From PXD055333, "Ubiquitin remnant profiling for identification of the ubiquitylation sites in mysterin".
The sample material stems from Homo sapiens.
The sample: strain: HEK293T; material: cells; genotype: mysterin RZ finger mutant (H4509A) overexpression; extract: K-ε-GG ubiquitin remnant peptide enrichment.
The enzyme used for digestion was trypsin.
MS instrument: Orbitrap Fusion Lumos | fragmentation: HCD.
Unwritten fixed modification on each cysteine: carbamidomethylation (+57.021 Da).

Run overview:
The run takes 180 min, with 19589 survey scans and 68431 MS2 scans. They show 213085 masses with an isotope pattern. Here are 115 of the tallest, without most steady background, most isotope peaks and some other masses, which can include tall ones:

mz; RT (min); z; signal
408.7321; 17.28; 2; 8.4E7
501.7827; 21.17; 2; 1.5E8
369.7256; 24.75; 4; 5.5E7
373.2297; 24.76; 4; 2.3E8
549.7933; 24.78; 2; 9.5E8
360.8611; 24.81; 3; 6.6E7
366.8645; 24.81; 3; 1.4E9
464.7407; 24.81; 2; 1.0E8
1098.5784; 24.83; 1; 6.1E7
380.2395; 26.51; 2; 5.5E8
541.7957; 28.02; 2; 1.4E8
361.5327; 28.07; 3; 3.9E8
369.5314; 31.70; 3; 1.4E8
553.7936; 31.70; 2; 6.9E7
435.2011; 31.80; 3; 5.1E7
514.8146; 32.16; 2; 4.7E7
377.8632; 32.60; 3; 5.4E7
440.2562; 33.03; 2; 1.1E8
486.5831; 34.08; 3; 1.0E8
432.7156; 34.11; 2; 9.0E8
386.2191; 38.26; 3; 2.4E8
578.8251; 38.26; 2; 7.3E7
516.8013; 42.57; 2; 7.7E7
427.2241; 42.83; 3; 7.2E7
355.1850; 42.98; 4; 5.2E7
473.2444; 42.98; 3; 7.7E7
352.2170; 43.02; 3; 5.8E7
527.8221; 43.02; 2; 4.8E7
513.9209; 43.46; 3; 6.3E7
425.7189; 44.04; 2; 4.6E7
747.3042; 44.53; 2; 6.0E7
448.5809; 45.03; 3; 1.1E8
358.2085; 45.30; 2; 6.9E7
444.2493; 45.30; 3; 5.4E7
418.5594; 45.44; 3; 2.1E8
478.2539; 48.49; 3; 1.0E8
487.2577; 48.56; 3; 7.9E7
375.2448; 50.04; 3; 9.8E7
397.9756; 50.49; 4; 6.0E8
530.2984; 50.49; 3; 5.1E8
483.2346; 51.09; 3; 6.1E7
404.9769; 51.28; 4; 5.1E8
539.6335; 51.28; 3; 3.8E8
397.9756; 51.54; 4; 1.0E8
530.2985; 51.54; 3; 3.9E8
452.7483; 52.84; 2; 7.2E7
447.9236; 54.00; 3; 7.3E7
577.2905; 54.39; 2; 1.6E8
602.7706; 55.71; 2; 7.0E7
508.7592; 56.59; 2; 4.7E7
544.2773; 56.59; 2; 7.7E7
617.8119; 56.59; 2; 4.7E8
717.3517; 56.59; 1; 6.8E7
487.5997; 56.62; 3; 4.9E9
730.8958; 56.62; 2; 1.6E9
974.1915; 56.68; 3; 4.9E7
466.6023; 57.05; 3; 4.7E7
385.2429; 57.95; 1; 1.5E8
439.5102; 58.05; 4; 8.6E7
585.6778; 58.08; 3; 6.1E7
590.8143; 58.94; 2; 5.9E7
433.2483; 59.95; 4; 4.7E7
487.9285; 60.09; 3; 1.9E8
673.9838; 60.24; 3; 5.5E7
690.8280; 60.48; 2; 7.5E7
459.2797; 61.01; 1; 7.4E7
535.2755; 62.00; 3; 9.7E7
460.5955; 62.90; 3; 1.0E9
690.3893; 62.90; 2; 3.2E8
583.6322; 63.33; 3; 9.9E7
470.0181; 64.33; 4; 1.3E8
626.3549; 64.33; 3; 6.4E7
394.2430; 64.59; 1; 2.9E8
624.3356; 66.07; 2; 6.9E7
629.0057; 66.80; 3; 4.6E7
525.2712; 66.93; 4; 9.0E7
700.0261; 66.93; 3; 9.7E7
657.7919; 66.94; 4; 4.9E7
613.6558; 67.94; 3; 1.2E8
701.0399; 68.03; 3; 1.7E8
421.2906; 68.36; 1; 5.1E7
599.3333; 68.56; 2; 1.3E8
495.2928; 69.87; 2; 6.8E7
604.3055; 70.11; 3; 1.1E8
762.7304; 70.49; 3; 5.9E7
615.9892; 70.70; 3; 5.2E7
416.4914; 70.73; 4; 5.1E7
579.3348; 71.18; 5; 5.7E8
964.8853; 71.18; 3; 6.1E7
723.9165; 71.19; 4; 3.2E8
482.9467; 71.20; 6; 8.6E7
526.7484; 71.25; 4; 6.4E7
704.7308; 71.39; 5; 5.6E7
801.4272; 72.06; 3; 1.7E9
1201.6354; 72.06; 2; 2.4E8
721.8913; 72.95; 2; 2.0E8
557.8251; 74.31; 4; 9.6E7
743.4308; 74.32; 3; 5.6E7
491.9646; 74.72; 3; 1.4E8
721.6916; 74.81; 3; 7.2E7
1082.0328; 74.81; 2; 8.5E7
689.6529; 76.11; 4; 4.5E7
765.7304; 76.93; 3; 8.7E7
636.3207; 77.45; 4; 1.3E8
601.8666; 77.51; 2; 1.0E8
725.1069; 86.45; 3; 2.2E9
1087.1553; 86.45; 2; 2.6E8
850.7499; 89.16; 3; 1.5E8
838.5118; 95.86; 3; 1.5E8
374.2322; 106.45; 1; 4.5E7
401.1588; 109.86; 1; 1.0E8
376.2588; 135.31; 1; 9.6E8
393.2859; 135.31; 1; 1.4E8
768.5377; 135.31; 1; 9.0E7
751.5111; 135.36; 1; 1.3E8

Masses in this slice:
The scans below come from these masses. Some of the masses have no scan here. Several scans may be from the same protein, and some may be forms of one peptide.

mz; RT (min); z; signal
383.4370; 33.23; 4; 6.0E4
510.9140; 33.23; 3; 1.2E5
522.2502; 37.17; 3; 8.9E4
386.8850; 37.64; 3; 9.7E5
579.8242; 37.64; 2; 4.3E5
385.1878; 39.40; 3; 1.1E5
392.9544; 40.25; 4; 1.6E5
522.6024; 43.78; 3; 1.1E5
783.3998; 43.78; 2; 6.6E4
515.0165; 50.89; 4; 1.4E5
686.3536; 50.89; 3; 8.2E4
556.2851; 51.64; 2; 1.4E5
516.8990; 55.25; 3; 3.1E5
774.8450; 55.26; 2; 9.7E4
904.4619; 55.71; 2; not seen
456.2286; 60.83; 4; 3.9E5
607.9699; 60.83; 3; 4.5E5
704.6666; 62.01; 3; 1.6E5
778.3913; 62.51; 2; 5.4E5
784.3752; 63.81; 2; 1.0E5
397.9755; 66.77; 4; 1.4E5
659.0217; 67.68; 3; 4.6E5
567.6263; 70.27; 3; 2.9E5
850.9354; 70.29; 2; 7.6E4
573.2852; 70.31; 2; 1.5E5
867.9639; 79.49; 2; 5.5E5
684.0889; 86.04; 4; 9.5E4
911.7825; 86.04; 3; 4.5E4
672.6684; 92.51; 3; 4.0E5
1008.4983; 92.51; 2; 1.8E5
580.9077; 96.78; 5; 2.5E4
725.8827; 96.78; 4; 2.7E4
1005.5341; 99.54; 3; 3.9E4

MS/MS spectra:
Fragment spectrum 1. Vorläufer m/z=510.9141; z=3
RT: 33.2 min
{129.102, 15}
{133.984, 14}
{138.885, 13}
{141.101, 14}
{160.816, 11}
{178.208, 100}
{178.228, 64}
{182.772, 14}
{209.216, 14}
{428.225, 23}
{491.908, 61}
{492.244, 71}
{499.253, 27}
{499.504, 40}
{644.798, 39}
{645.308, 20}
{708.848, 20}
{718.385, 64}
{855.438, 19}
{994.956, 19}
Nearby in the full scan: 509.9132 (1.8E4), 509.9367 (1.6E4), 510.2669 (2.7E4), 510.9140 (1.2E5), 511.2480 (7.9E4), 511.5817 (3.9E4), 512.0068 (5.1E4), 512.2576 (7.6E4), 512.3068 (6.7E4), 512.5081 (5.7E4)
Best hit: K[GG]CCIHGSGLQTR
Match confidence: fairly confident
Also possible: n/a
Source protein: dTDP-D-glucose 4,6-dehydratase (TGDS, O95455)
Labelled peaks: 428.225 y8++; 644.798 y11++; 718.385 y7; 855.438 y8

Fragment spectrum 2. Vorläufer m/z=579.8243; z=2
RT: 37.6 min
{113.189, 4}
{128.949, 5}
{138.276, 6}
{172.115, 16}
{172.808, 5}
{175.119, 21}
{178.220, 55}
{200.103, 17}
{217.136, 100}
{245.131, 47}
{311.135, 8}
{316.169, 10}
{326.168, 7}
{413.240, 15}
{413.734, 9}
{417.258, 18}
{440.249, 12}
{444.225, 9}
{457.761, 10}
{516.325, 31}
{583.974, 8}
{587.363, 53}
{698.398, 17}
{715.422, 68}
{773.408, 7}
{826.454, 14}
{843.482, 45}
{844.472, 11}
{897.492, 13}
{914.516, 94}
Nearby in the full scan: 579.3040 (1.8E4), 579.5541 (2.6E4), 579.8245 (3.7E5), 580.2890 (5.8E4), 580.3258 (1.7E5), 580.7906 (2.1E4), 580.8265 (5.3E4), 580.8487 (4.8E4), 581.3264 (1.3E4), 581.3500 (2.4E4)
Best hit: MLAQQAVK[GG]R
Match confidence: confident
Also possible: n/a
Source protein: Dolichyl-diphosphooligosaccharide--protein glycosyltransferase subunit 2 (RPN2, P04844)
Labelled peaks: 175.119 y1; 200.103 internal AQ; 217.136 a2; 245.131 b2; 316.169 b3; 413.734 y6-NH3++; 417.258 y2; 444.225 b4; 457.761 y7++; 516.325 y3; 587.363 y4; 698.398 y5-NH3; 715.422 y5; 826.454 y6-NH3; 843.482 y6; 897.492 y7-NH3; 914.516 y7

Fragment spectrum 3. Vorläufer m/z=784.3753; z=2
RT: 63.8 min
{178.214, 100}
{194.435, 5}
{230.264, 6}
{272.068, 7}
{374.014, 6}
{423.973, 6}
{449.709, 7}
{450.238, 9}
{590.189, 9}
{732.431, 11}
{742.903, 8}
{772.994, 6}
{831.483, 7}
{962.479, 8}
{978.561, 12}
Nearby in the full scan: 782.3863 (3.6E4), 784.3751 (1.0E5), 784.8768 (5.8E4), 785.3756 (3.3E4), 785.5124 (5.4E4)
Best hit: [Acetyl]-SCGNEFVETLK[GG]K
Match confidence: fairly confident
Also possible: n/a
Source protein: HAUS augmin-like complex subunit 3 (HAUS3, Q68CZ6)
Labelled peaks: 272.068 b2-H2O; 590.189 b5; 732.431 y5; 831.483 y6; 978.561 y7

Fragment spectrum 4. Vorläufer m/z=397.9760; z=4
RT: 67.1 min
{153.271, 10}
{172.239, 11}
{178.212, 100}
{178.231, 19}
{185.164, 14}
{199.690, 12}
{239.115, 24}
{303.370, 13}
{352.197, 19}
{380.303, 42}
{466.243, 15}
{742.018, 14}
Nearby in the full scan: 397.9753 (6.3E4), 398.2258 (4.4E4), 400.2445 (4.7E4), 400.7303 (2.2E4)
Best hit: THLQHLRWK[GG]GAK
Match confidence: tentative
Also possible: THLQHLRWKGAK[GG] - doubtful
The site of the modification is ambiguous.
Source protein: Synaptotagmin-like protein 3 (SYTL3, Q4VX76), if the peptide is right
Labelled peaks, taking the likeliest candidate: 239.115 b2; 352.197 b3

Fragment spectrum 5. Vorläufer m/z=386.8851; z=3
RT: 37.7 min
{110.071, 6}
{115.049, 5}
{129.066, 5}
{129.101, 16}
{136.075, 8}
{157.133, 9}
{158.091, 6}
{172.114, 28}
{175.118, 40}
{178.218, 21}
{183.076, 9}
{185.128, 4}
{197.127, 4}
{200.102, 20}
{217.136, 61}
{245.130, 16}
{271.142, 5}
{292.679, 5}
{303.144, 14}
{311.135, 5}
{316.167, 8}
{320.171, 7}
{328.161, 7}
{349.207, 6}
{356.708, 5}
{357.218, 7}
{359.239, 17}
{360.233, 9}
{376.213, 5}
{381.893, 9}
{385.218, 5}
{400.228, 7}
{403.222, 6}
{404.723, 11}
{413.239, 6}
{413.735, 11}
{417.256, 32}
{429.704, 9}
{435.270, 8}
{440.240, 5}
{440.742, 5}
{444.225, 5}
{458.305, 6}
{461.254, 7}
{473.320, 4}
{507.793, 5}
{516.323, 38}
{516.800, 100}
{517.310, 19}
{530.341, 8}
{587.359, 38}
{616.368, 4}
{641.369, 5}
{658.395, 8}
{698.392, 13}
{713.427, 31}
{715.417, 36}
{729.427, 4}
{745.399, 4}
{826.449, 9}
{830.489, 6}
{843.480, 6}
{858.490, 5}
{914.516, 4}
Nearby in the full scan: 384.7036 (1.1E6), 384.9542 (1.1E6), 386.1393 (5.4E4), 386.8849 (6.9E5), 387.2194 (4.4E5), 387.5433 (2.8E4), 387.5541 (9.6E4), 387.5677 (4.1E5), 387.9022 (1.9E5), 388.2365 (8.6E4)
Same neutral mass as scan 2, in a different charge state and at about the same time. The peaks in common include that scan's b4, y1, y2, y3, y4, y5, y6 and y7.
Best hit: MLAQQAVK[GG]R
Match confidence: confident
Also possible: n/a
Source protein: Dolichyl-diphosphooligosaccharide--protein glycosyltransferase subunit 2 (RPN2, P04844)
Labelled peaks: 158.091 y1-NH3; 175.118 y1; 217.136 a2; 245.130 b2; 316.167 b3; 328.161 internal AQQ; 400.228 y2-NH3; 417.256 y2; 444.225 b4; 516.323 y3; 587.359 y4; 698.392 y5-NH3; 715.417 y5; 826.449 y6-NH3; 843.480 y6; 914.516 y7

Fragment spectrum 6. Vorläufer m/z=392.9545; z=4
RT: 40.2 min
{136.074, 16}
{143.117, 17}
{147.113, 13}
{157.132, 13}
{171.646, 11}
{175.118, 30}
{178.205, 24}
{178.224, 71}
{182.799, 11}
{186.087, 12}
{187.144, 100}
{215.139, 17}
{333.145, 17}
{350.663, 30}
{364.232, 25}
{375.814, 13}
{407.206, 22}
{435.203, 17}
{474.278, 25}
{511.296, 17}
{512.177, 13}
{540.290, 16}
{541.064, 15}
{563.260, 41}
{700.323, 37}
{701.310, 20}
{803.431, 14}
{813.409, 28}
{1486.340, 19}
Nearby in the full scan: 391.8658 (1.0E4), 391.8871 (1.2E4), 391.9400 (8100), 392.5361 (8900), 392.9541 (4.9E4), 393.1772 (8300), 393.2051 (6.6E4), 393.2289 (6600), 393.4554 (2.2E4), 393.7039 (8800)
Best hit: TLANNK[GG]LHQMER
Match confidence: confident
Also possible: n/a
Source protein: HAUS augmin-like complex subunit 3 (HAUS3, Q68CZ6)
Labelled peaks: 175.118 y1; 186.087 internal AN; 187.144 a2; 215.139 b2; 350.663 y5++; 407.206 y6++; 435.203 y3; 563.260 y4; 700.323 y5; 813.409 y6

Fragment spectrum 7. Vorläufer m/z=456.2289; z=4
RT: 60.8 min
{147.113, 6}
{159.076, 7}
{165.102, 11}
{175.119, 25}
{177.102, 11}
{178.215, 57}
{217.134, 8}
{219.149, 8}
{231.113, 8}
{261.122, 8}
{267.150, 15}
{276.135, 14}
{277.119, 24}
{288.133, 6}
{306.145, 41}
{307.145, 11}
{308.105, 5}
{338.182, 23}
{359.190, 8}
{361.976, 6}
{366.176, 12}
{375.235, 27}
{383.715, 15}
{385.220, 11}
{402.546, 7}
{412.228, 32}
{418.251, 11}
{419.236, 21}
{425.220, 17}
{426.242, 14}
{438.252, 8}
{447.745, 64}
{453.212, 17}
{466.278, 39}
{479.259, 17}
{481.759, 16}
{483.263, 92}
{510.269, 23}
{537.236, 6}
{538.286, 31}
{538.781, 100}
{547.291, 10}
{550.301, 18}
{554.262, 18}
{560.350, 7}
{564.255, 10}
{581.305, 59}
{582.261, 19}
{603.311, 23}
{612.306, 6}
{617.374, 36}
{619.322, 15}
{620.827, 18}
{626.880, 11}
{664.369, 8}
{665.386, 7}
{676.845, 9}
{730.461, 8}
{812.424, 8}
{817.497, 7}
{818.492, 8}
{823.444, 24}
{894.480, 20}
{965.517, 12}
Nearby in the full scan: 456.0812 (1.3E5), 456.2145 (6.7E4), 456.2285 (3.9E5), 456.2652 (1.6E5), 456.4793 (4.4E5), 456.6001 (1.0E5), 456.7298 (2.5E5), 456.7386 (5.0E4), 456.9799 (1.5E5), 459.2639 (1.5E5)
Best hit: TGFFEFQAAK[GG]DKYR
Match confidence: confident
Also possible: n/a
Source protein: Leucine--tRNA ligase, cytoplasmic (LARS1, Q9P2J5)
Labelled peaks: 159.076 b2; 175.119 y1; 276.135 internal FQ; 277.119 internal FE; 288.133 b3-H2O; 306.145 b3; 338.182 y2; 385.220 internal AAK[GG]; 412.228 y5++; 425.220 a4; 447.745 y6++; 453.212 b4; 466.278 y3; 483.263 y7++; 538.286 y8-H2O++; 538.781 y8-NH3++; 547.291 y8++; 554.262 a5; 581.305 y4; 582.261 b5; 620.827 y9++; 823.444 y5; 894.480 y6; 965.517 y7

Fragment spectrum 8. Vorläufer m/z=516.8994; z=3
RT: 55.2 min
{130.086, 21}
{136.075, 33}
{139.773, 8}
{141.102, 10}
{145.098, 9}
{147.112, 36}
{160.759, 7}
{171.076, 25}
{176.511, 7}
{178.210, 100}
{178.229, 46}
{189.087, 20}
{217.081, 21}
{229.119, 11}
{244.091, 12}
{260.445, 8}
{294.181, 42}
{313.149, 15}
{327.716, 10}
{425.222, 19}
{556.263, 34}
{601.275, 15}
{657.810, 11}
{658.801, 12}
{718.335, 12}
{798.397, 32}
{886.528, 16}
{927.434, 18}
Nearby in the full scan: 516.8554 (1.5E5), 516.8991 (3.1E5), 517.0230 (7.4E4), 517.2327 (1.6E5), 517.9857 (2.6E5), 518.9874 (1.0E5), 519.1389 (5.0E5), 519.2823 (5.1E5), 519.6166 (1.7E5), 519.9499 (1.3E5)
Best hit: TDQNYEK[GG]MMFK
Match confidence: confident
Also possible: n/a
Source protein: Leucine--tRNA ligase, cytoplasmic (LARS1, Q9P2J5)
Labelled peaks: 130.086 y1-NH3; 136.075 imm(Y); 147.112 y1; 189.087 a2; 217.081 b2; 244.091 internal DQ; 294.181 y2; 425.222 y3; 556.263 y4; 657.810 y9-H2O++; 798.397 y5; 927.434 y6

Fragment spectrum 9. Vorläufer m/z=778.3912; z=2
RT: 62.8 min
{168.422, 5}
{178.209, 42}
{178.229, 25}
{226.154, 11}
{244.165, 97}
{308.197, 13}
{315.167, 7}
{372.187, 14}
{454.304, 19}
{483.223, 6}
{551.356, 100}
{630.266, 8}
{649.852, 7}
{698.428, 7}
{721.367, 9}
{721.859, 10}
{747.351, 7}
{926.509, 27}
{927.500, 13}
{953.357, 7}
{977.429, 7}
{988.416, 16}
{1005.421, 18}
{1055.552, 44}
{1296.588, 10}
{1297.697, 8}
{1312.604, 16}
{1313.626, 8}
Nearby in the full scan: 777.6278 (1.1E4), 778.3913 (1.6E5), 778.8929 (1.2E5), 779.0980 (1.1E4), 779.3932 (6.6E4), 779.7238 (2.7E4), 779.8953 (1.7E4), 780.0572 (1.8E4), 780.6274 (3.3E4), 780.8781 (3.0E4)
Best hit: [Acetyl]-SEK[GG]ENNFPPLPK
Match confidence: confident
Also possible: n/a
Source protein: Secretory carrier-associated membrane protein 4 (SCAMP4, Q969E2)
Labelled peaks: 226.154 y2-H2O; 244.165 y2; 308.197 internal PPL; 372.187 internal EK[GG]; 454.304 y4; 483.223 b3-H2O; 551.356 y5; 630.266 b4; 698.428 y6; 926.509 y8; 977.429 a7; 988.416 b7-NH3; 1005.421 b7; 1055.552 y9; 1297.697 y10; 1312.604 b10

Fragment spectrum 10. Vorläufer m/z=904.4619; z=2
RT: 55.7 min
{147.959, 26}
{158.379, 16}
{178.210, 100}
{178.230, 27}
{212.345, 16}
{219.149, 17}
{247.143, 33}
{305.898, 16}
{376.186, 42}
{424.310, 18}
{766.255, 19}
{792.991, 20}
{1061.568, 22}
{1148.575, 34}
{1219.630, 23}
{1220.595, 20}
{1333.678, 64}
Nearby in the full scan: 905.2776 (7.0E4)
Best hit: VFEVNASNLEK[GG]QTSK
Match confidence: leaning
Also possible: VFEVNASNLEKQTSK[GG] - doubtful
The site of the modification is ambiguous.
Source protein: Leucine--tRNA ligase, cytoplasmic (LARS1, Q9P2J5)
Labelled peaks, taking the likeliest candidate: 219.149 a2; 247.143 b2; 376.186 b3; 1061.568 y8; 1148.575 y9; 1219.630 y10; 1333.678 y11

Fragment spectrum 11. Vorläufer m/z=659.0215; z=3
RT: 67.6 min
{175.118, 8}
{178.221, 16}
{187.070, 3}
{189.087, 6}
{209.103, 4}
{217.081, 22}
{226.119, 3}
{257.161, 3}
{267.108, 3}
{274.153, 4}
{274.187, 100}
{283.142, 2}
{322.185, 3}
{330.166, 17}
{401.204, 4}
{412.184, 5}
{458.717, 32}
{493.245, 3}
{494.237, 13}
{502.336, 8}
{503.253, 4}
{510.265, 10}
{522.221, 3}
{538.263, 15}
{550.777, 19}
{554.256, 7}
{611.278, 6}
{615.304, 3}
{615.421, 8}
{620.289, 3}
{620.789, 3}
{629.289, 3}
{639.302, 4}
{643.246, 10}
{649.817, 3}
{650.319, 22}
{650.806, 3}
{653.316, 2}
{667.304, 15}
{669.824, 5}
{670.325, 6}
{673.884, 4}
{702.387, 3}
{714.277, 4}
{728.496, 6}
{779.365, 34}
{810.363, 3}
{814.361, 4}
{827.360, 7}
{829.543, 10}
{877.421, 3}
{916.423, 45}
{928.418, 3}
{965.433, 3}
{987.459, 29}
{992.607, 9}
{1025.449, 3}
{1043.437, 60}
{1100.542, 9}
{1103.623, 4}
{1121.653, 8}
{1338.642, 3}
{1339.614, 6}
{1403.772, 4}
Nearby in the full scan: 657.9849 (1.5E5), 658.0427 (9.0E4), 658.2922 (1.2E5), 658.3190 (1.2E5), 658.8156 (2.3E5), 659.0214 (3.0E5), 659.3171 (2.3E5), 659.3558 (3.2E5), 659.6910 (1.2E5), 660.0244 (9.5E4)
Best hit: QTGEGVGPQEYTLLKLK[GG]
Match confidence: tentative
Also possible: QTGEGVGPQEYTLLK[GG]LK - tentative
The site of the modification is ambiguous.
Source protein: Leucine--tRNA ligase, cytoplasmic (LARS1, Q9P2J5)
Labelled peaks, taking the likeliest candidate: 502.336 y3; 554.256 b6-H2O; 611.278 b7-H2O; 615.421 y4; 629.289 b7; 673.884 y10++; 702.387 y11++; 728.496 y5; 829.543 y6; 965.433 b10-H2O; 992.607 y7; 1103.623 y8-H2O; 1121.653 y8; 1403.772 y11

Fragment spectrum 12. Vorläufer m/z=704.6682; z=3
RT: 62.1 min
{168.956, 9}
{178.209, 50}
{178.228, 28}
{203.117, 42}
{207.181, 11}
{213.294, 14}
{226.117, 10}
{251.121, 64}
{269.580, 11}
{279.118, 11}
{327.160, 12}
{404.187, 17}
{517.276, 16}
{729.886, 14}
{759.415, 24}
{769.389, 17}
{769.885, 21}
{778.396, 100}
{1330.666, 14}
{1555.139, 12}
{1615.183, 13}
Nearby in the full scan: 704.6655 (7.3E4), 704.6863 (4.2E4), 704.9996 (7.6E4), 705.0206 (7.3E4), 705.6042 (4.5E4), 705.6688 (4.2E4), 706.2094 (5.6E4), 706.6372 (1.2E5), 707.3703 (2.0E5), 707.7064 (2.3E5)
Best hit: FMYDPQTDQNIK[GG]INDR
Match confidence: fairly confident
Also possible: n/a
Source protein: Ubiquitin carboxyl-terminal hydrolase 7 (USP7, Q93009)
Labelled peaks: 226.117 internal PQ; 251.121 a2; 279.118 b2; 404.187 y3; 517.276 y4; 759.415 y5; 769.389 y12-H2O++; 769.885 y12-NH3++; 778.396 y12++; 1330.666 y10

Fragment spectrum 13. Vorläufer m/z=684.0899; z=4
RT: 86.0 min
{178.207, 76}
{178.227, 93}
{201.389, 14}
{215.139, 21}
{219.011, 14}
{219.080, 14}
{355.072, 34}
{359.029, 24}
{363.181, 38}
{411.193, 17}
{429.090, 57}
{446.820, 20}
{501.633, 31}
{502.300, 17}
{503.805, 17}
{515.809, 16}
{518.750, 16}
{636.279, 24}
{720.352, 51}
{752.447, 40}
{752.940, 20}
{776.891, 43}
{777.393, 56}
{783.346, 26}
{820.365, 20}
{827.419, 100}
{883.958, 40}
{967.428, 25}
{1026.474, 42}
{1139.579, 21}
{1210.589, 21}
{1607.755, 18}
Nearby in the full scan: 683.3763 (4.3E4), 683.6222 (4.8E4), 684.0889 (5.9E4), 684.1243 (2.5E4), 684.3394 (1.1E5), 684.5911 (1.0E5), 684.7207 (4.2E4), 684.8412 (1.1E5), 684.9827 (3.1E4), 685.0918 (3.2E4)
Best hit: MSK[GG]STGNFLTLTQAIDKFSADGMR
Match confidence: fairly confident
Also possible: n/a
Source protein: Leucine--tRNA ligase, cytoplasmic (LARS1, Q9P2J5)
Labelled peaks: 215.139 internal LT; 219.080 b2; 363.181 y3; 636.279 y6; 720.352 y13++; 776.891 y14++; 777.393 y14++ 13C; 783.346 y7; 820.365 b7; 827.419 y15++; 883.958 y16++; 967.428 b8; 1026.474 y9; 1210.589 y11

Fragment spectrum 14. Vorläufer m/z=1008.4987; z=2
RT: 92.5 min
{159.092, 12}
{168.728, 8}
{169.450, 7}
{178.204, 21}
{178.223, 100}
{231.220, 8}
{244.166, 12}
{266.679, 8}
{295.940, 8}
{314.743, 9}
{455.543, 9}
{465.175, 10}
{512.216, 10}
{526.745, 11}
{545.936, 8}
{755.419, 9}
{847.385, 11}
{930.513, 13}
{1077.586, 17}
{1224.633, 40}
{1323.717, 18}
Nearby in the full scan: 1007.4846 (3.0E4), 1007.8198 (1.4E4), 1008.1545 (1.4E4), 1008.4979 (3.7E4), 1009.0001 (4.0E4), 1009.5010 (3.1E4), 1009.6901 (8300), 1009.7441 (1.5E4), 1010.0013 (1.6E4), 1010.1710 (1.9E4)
Best hit: EVWDYVFFK[GG]EAPFPK
Match confidence: fairly confident
Also possible: n/a
Source protein: Leucine--tRNA ligase, cytoplasmic (LARS1, Q9P2J5)
Labelled peaks: 159.092 imm(W); 244.166 y2; 512.216 b4-H2O; 930.513 y7; 1077.586 y8; 1224.633 y9; 1323.717 y10

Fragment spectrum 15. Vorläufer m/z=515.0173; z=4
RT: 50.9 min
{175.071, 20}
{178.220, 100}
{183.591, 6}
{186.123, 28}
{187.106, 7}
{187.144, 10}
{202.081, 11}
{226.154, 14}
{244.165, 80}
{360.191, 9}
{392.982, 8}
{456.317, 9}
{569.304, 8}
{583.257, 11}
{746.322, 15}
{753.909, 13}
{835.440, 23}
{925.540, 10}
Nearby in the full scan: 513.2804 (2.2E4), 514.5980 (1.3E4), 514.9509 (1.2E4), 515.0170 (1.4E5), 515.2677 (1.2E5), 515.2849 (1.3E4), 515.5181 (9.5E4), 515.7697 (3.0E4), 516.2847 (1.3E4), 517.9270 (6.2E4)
Best hit: SSNVYGPHQYPEK[GG]VIPK
Match confidence: fairly confident
Also possible: n/a
Source protein: dTDP-D-glucose 4,6-dehydratase (TGDS, O95455)
Labelled peaks: 175.071 b2; 226.154 y2-H2O; 244.165 y2; 456.317 y4; 753.909 y12++; 835.440 y13++

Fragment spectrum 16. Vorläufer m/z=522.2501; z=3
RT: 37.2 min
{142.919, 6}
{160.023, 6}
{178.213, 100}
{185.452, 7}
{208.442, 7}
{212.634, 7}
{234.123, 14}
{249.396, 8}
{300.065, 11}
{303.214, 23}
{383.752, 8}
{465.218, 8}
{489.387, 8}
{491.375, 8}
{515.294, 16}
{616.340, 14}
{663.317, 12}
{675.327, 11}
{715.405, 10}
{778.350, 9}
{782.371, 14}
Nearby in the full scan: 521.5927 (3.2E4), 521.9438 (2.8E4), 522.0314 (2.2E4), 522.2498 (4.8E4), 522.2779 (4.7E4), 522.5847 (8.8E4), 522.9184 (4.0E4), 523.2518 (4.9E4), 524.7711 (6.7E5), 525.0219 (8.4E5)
Best hit: NTIDTK[GG]DYSTHR
Match confidence: fairly confident
Also possible: n/a
Source protein: HAUS augmin-like complex subunit 3 (HAUS3, Q68CZ6)
Labelled peaks: 663.317 y5; 675.327 y10++; 778.350 y6

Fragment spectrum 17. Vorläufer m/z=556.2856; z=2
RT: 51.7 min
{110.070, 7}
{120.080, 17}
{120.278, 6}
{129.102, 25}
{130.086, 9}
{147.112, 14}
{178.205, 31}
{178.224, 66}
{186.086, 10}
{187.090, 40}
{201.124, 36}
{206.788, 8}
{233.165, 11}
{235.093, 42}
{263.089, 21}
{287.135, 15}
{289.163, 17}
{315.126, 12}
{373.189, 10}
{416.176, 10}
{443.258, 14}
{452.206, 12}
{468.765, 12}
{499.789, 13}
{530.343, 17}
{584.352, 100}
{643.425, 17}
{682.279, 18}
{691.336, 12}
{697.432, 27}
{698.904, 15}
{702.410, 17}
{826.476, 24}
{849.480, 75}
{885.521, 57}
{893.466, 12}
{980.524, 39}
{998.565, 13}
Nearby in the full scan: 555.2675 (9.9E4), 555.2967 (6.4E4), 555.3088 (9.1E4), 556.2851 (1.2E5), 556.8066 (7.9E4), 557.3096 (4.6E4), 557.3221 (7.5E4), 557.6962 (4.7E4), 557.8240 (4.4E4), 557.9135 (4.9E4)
Best hit: MMFK[GG]EALK
Match confidence: confident
Also possible: n/a
Source protein: Leucine--tRNA ligase, cytoplasmic (LARS1, Q9P2J5)
Labelled peaks: 120.080 imm(F); 129.102 y1-H2O; 130.086 y1-NH3; 147.112 y1; 235.093 a2; 263.089 b2; 443.258 y4-NH3; 702.410 y5; 849.480 y6; 980.524 y7

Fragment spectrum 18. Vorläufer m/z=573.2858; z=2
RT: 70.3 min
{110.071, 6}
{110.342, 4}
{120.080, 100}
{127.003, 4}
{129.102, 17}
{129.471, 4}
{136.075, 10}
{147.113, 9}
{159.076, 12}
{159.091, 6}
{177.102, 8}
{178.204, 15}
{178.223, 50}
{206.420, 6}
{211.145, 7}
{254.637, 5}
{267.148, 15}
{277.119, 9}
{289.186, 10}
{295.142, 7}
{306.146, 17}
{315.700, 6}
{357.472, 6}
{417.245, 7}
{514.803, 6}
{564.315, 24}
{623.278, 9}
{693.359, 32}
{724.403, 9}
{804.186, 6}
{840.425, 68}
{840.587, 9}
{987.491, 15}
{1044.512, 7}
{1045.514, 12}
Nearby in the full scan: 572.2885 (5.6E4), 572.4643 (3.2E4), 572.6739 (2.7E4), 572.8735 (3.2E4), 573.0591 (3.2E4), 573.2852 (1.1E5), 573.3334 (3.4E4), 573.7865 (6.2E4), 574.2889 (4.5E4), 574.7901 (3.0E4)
Relative to scan 7, the neutral mass is about 676.33 Da lighter. The peaks in common include that scan's b2 and b3. Shifted by that mass: that scan's y5 to 147.113 (y1 here), y7 to 289.186 (y3 here).
Best hit: TGFFEFQAAK
Match confidence: confident
Also possible: n/a
Source protein: Leucine--tRNA ligase, cytoplasmic (LARS1, Q9P2J5)
Labelled peaks: 120.080 imm(F); 129.102 y1-H2O; 147.113 y1; 159.076 b2; 267.148 internal FF-CO; 277.119 internal FE; 289.186 y3; 295.142 internal FF; 306.146 b3; 417.245 y4; 564.315 y5; 693.359 y6; 840.425 y7; 987.491 y8; 1044.512 y9

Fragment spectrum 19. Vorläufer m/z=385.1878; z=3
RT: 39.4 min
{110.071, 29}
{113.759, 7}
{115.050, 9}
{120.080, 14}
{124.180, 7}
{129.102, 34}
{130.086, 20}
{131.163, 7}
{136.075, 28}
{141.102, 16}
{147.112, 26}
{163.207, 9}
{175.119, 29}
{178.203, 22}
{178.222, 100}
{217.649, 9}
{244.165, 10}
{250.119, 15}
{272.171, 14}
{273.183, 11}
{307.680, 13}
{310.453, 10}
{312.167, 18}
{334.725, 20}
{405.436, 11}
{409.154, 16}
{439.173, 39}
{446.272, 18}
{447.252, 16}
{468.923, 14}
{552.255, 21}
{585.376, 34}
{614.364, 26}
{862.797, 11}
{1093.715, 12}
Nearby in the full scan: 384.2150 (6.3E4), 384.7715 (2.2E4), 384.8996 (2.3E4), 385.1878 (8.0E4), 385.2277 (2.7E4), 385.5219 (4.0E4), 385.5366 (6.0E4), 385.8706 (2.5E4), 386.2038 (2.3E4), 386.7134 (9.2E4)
Best hit: NYMMPAK[GG]GK
Match confidence: fairly confident
Also possible: n/a
Source protein: Leucine--tRNA ligase, cytoplasmic (LARS1, Q9P2J5)
Labelled peaks: 129.102 y1-H2O; 130.086 y1-NH3; 136.075 imm(Y); 147.112 y1; 250.119 a2; 307.680 y5++; 409.154 b3; 446.272 y3; 614.364 y5

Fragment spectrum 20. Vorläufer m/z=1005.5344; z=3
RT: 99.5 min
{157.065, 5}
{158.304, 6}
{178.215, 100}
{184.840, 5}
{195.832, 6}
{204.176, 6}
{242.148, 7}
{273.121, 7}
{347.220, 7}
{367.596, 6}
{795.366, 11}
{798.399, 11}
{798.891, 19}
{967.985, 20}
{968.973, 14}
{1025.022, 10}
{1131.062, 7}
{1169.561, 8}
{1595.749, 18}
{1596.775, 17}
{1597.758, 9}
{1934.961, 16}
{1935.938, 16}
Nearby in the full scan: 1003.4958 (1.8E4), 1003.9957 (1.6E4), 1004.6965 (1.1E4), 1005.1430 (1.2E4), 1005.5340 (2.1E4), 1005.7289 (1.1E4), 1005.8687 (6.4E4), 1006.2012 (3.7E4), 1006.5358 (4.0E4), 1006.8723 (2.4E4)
Best hit: LQSNALLVQLPELPSK[GG]NLFFNMNNR
Match confidence: tentative
Also possible: n/a
Source protein: Sorting nexin-10 (SNX10, Q9Y5X0), if the peptide is right
Labelled peaks: 242.148 b2; 273.121 internal SNA; 795.366 y6; 798.399 y12++; 967.985 y15++; 1169.561 y9; 1595.749 y12; 1934.961 y15

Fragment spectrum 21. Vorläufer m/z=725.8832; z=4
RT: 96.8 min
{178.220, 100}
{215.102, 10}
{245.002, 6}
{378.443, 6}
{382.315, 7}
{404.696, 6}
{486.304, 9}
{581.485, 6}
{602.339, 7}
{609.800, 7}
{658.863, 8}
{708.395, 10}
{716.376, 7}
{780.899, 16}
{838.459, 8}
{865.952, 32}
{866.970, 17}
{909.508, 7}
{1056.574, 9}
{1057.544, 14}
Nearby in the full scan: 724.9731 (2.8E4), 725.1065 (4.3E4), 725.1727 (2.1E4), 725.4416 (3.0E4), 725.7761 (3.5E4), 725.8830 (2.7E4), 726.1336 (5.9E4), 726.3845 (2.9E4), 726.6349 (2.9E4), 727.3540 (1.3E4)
Best hit: VDMDKLLGGQIGLEDFIFAHVK[GG]GQR
Match confidence: fairly confident
Also possible: n/a
Source protein: PDZ domain-containing protein GIPC1 (GIPC1, O14908)
Labelled peaks: 215.102 b2; 602.339 y4; 658.863 y10++; 716.376 y11++; 780.899 y12++; 838.459 y6; 865.952 y14++; 909.508 y7; 1056.574 y8; 1057.544 b10

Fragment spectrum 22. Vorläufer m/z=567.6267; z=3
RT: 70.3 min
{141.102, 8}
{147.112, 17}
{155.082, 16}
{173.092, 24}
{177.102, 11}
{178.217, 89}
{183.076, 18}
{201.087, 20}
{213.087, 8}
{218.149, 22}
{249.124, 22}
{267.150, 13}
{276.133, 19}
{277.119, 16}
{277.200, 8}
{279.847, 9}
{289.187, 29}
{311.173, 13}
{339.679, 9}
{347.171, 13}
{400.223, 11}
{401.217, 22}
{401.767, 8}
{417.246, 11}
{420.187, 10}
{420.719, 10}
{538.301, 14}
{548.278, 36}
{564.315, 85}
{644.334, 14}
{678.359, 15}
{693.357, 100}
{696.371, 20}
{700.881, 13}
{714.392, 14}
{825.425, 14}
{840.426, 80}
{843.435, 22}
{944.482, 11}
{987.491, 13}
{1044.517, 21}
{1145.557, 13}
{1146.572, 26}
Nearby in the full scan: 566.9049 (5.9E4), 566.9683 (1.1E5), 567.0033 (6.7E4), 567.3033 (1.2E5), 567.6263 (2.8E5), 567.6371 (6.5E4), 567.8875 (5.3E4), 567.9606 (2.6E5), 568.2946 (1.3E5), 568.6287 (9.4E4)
Against scan 18, the neutral mass is about 555.30 Da heavier. Shared peaks include that scan's y1, y3, y4, y5, y6, y7, y8 and y9.
Best hit: EALK[GG]TGFFEFQAAK
Match confidence: confident
Also possible: n/a
Source protein: Leucine--tRNA ligase, cytoplasmic (LARS1, Q9P2J5)
Labelled peaks: 147.112 y1; 173.092 a2; 183.076 b2-H2O; 201.087 b2; 218.149 y2; 249.124 internal FE-CO; 276.133 internal FQ; 277.119 internal FE; 289.187 y3; 347.171 internal FQA; 400.223 y4-NH3; 401.217 internal K[GG]TG; 417.246 y4; 420.719 y7++; 538.301 b4-H2O; 564.315 y5; 693.357 y6; 696.371 b6-H2O; 840.426 y7; 843.435 b7-H2O; 987.491 y8; 1044.517 y9; 1145.557 y10

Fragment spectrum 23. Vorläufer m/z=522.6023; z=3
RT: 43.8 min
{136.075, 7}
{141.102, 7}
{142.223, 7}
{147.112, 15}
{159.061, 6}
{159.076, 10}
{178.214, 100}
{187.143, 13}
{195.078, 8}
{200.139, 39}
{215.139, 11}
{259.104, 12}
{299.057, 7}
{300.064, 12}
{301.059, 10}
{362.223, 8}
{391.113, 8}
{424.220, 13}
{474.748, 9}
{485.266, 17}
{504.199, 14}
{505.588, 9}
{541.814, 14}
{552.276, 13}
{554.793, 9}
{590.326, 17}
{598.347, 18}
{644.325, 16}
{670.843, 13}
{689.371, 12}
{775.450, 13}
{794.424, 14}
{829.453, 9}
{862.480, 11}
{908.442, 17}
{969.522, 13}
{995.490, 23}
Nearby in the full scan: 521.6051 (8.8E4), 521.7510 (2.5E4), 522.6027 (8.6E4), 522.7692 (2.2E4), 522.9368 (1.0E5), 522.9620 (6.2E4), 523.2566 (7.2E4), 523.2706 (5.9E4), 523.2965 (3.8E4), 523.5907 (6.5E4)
Best hit: NLETISNK[GG]QNYK
Match confidence: confident
Also possible: n/a
Source protein: dTDP-D-glucose 4,6-dehydratase (TGDS, O95455)
Labelled peaks: 136.075 imm(Y); 147.112 y1; 200.139 a2; 424.220 y3; 552.276 y4; 554.793 y8++; 794.424 y5; 908.442 y6; 995.490 y7

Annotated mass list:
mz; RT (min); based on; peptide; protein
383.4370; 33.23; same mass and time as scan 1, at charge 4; K[GG]CCIHGSGLQTR; TGDS
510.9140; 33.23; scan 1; K[GG]CCIHGSGLQTR; TGDS
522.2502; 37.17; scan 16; NTIDTK[GG]DYSTHR; HAUS3
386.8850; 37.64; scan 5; MLAQQAVK[GG]R; RPN2
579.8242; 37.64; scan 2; MLAQQAVK[GG]R; RPN2
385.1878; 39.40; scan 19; NYMMPAK[GG]GK; LARS1
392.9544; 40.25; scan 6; TLANNK[GG]LHQMER; HAUS3
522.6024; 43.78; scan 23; NLETISNK[GG]QNYK; TGDS
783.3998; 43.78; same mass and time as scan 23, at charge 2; NLETISNK[GG]QNYK; TGDS
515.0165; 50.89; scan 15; SSNVYGPHQYPEK[GG]VIPK; TGDS
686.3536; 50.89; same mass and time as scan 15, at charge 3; SSNVYGPHQYPEK[GG]VIPK; TGDS
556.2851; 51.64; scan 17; MMFK[GG]EALK; LARS1
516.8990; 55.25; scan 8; TDQNYEK[GG]MMFK; LARS1
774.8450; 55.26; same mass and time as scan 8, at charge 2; TDQNYEK[GG]MMFK; LARS1
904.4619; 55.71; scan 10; VFEVNASNLEK[GG]QTSK (site uncertain); LARS1
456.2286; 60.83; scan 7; TGFFEFQAAK[GG]DKYR; LARS1
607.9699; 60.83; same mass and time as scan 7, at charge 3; TGFFEFQAAK[GG]DKYR; LARS1
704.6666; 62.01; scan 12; FMYDPQTDQNIK[GG]INDR; USP7
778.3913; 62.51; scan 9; [Acetyl]-SEK[GG]ENNFPPLPK; SCAMP4
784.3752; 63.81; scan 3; [Acetyl]-SCGNEFVETLK[GG]K; HAUS3
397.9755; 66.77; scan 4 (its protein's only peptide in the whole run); THLQHLRWK[GG]GAK (only a guess); SYTL3, if the peptide is right (rests on one peptide)
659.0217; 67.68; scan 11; QTGEGVGPQEYTLLKLK[GG] (site uncertain); LARS1
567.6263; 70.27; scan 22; EALK[GG]TGFFEFQAAK; LARS1
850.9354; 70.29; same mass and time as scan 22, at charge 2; EALK[GG]TGFFEFQAAK; LARS1
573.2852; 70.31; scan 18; TGFFEFQAAK; LARS1
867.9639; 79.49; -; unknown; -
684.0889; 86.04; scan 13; MSK[GG]STGNFLTLTQAIDKFSADGMR; LARS1
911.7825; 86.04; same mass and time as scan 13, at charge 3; MSK[GG]STGNFLTLTQAIDKFSADGMR; LARS1
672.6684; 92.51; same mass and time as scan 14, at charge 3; EVWDYVFFK[GG]EAPFPK; LARS1
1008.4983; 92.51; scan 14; EVWDYVFFK[GG]EAPFPK; LARS1
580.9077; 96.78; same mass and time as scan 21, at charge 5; VDMDKLLGGQIGLEDFIFAHVK[GG]GQR; GIPC1
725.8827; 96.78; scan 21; VDMDKLLGGQIGLEDFIFAHVK[GG]GQR; GIPC1
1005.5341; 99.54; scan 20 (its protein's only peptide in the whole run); LQSNALLVQLPELPSK[GG]NLFFNMNNR (uncertain); SNX10, if the peptide is right (rests on one peptide)

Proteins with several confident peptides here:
- Scans 1, 15 and 23: 3 peptides of dTDP-D-glucose 4,6-dehydratase (TGDS, O95455). These scans cover residues 60-71, 193-209 and 219-230 of its 350 residues.
- Scans 3, 6 and 16: 3 peptides of HAUS augmin-like complex subunit 3 (HAUS3, Q68CZ6). These scans cover residues 2-13, 439-450 and 559-570 of its 603 residues.
- Scans 7, 8, 10, 11, 13, 14, 17, 18, 19 and 22: 10 peptides of Leucine--tRNA ligase, cytoplasmic (LARS1, Q9P2J5). These scans cover residues 29-43, 254-270, 633-647, 717-740, 808-836 and 915-923 of its 1176 residues.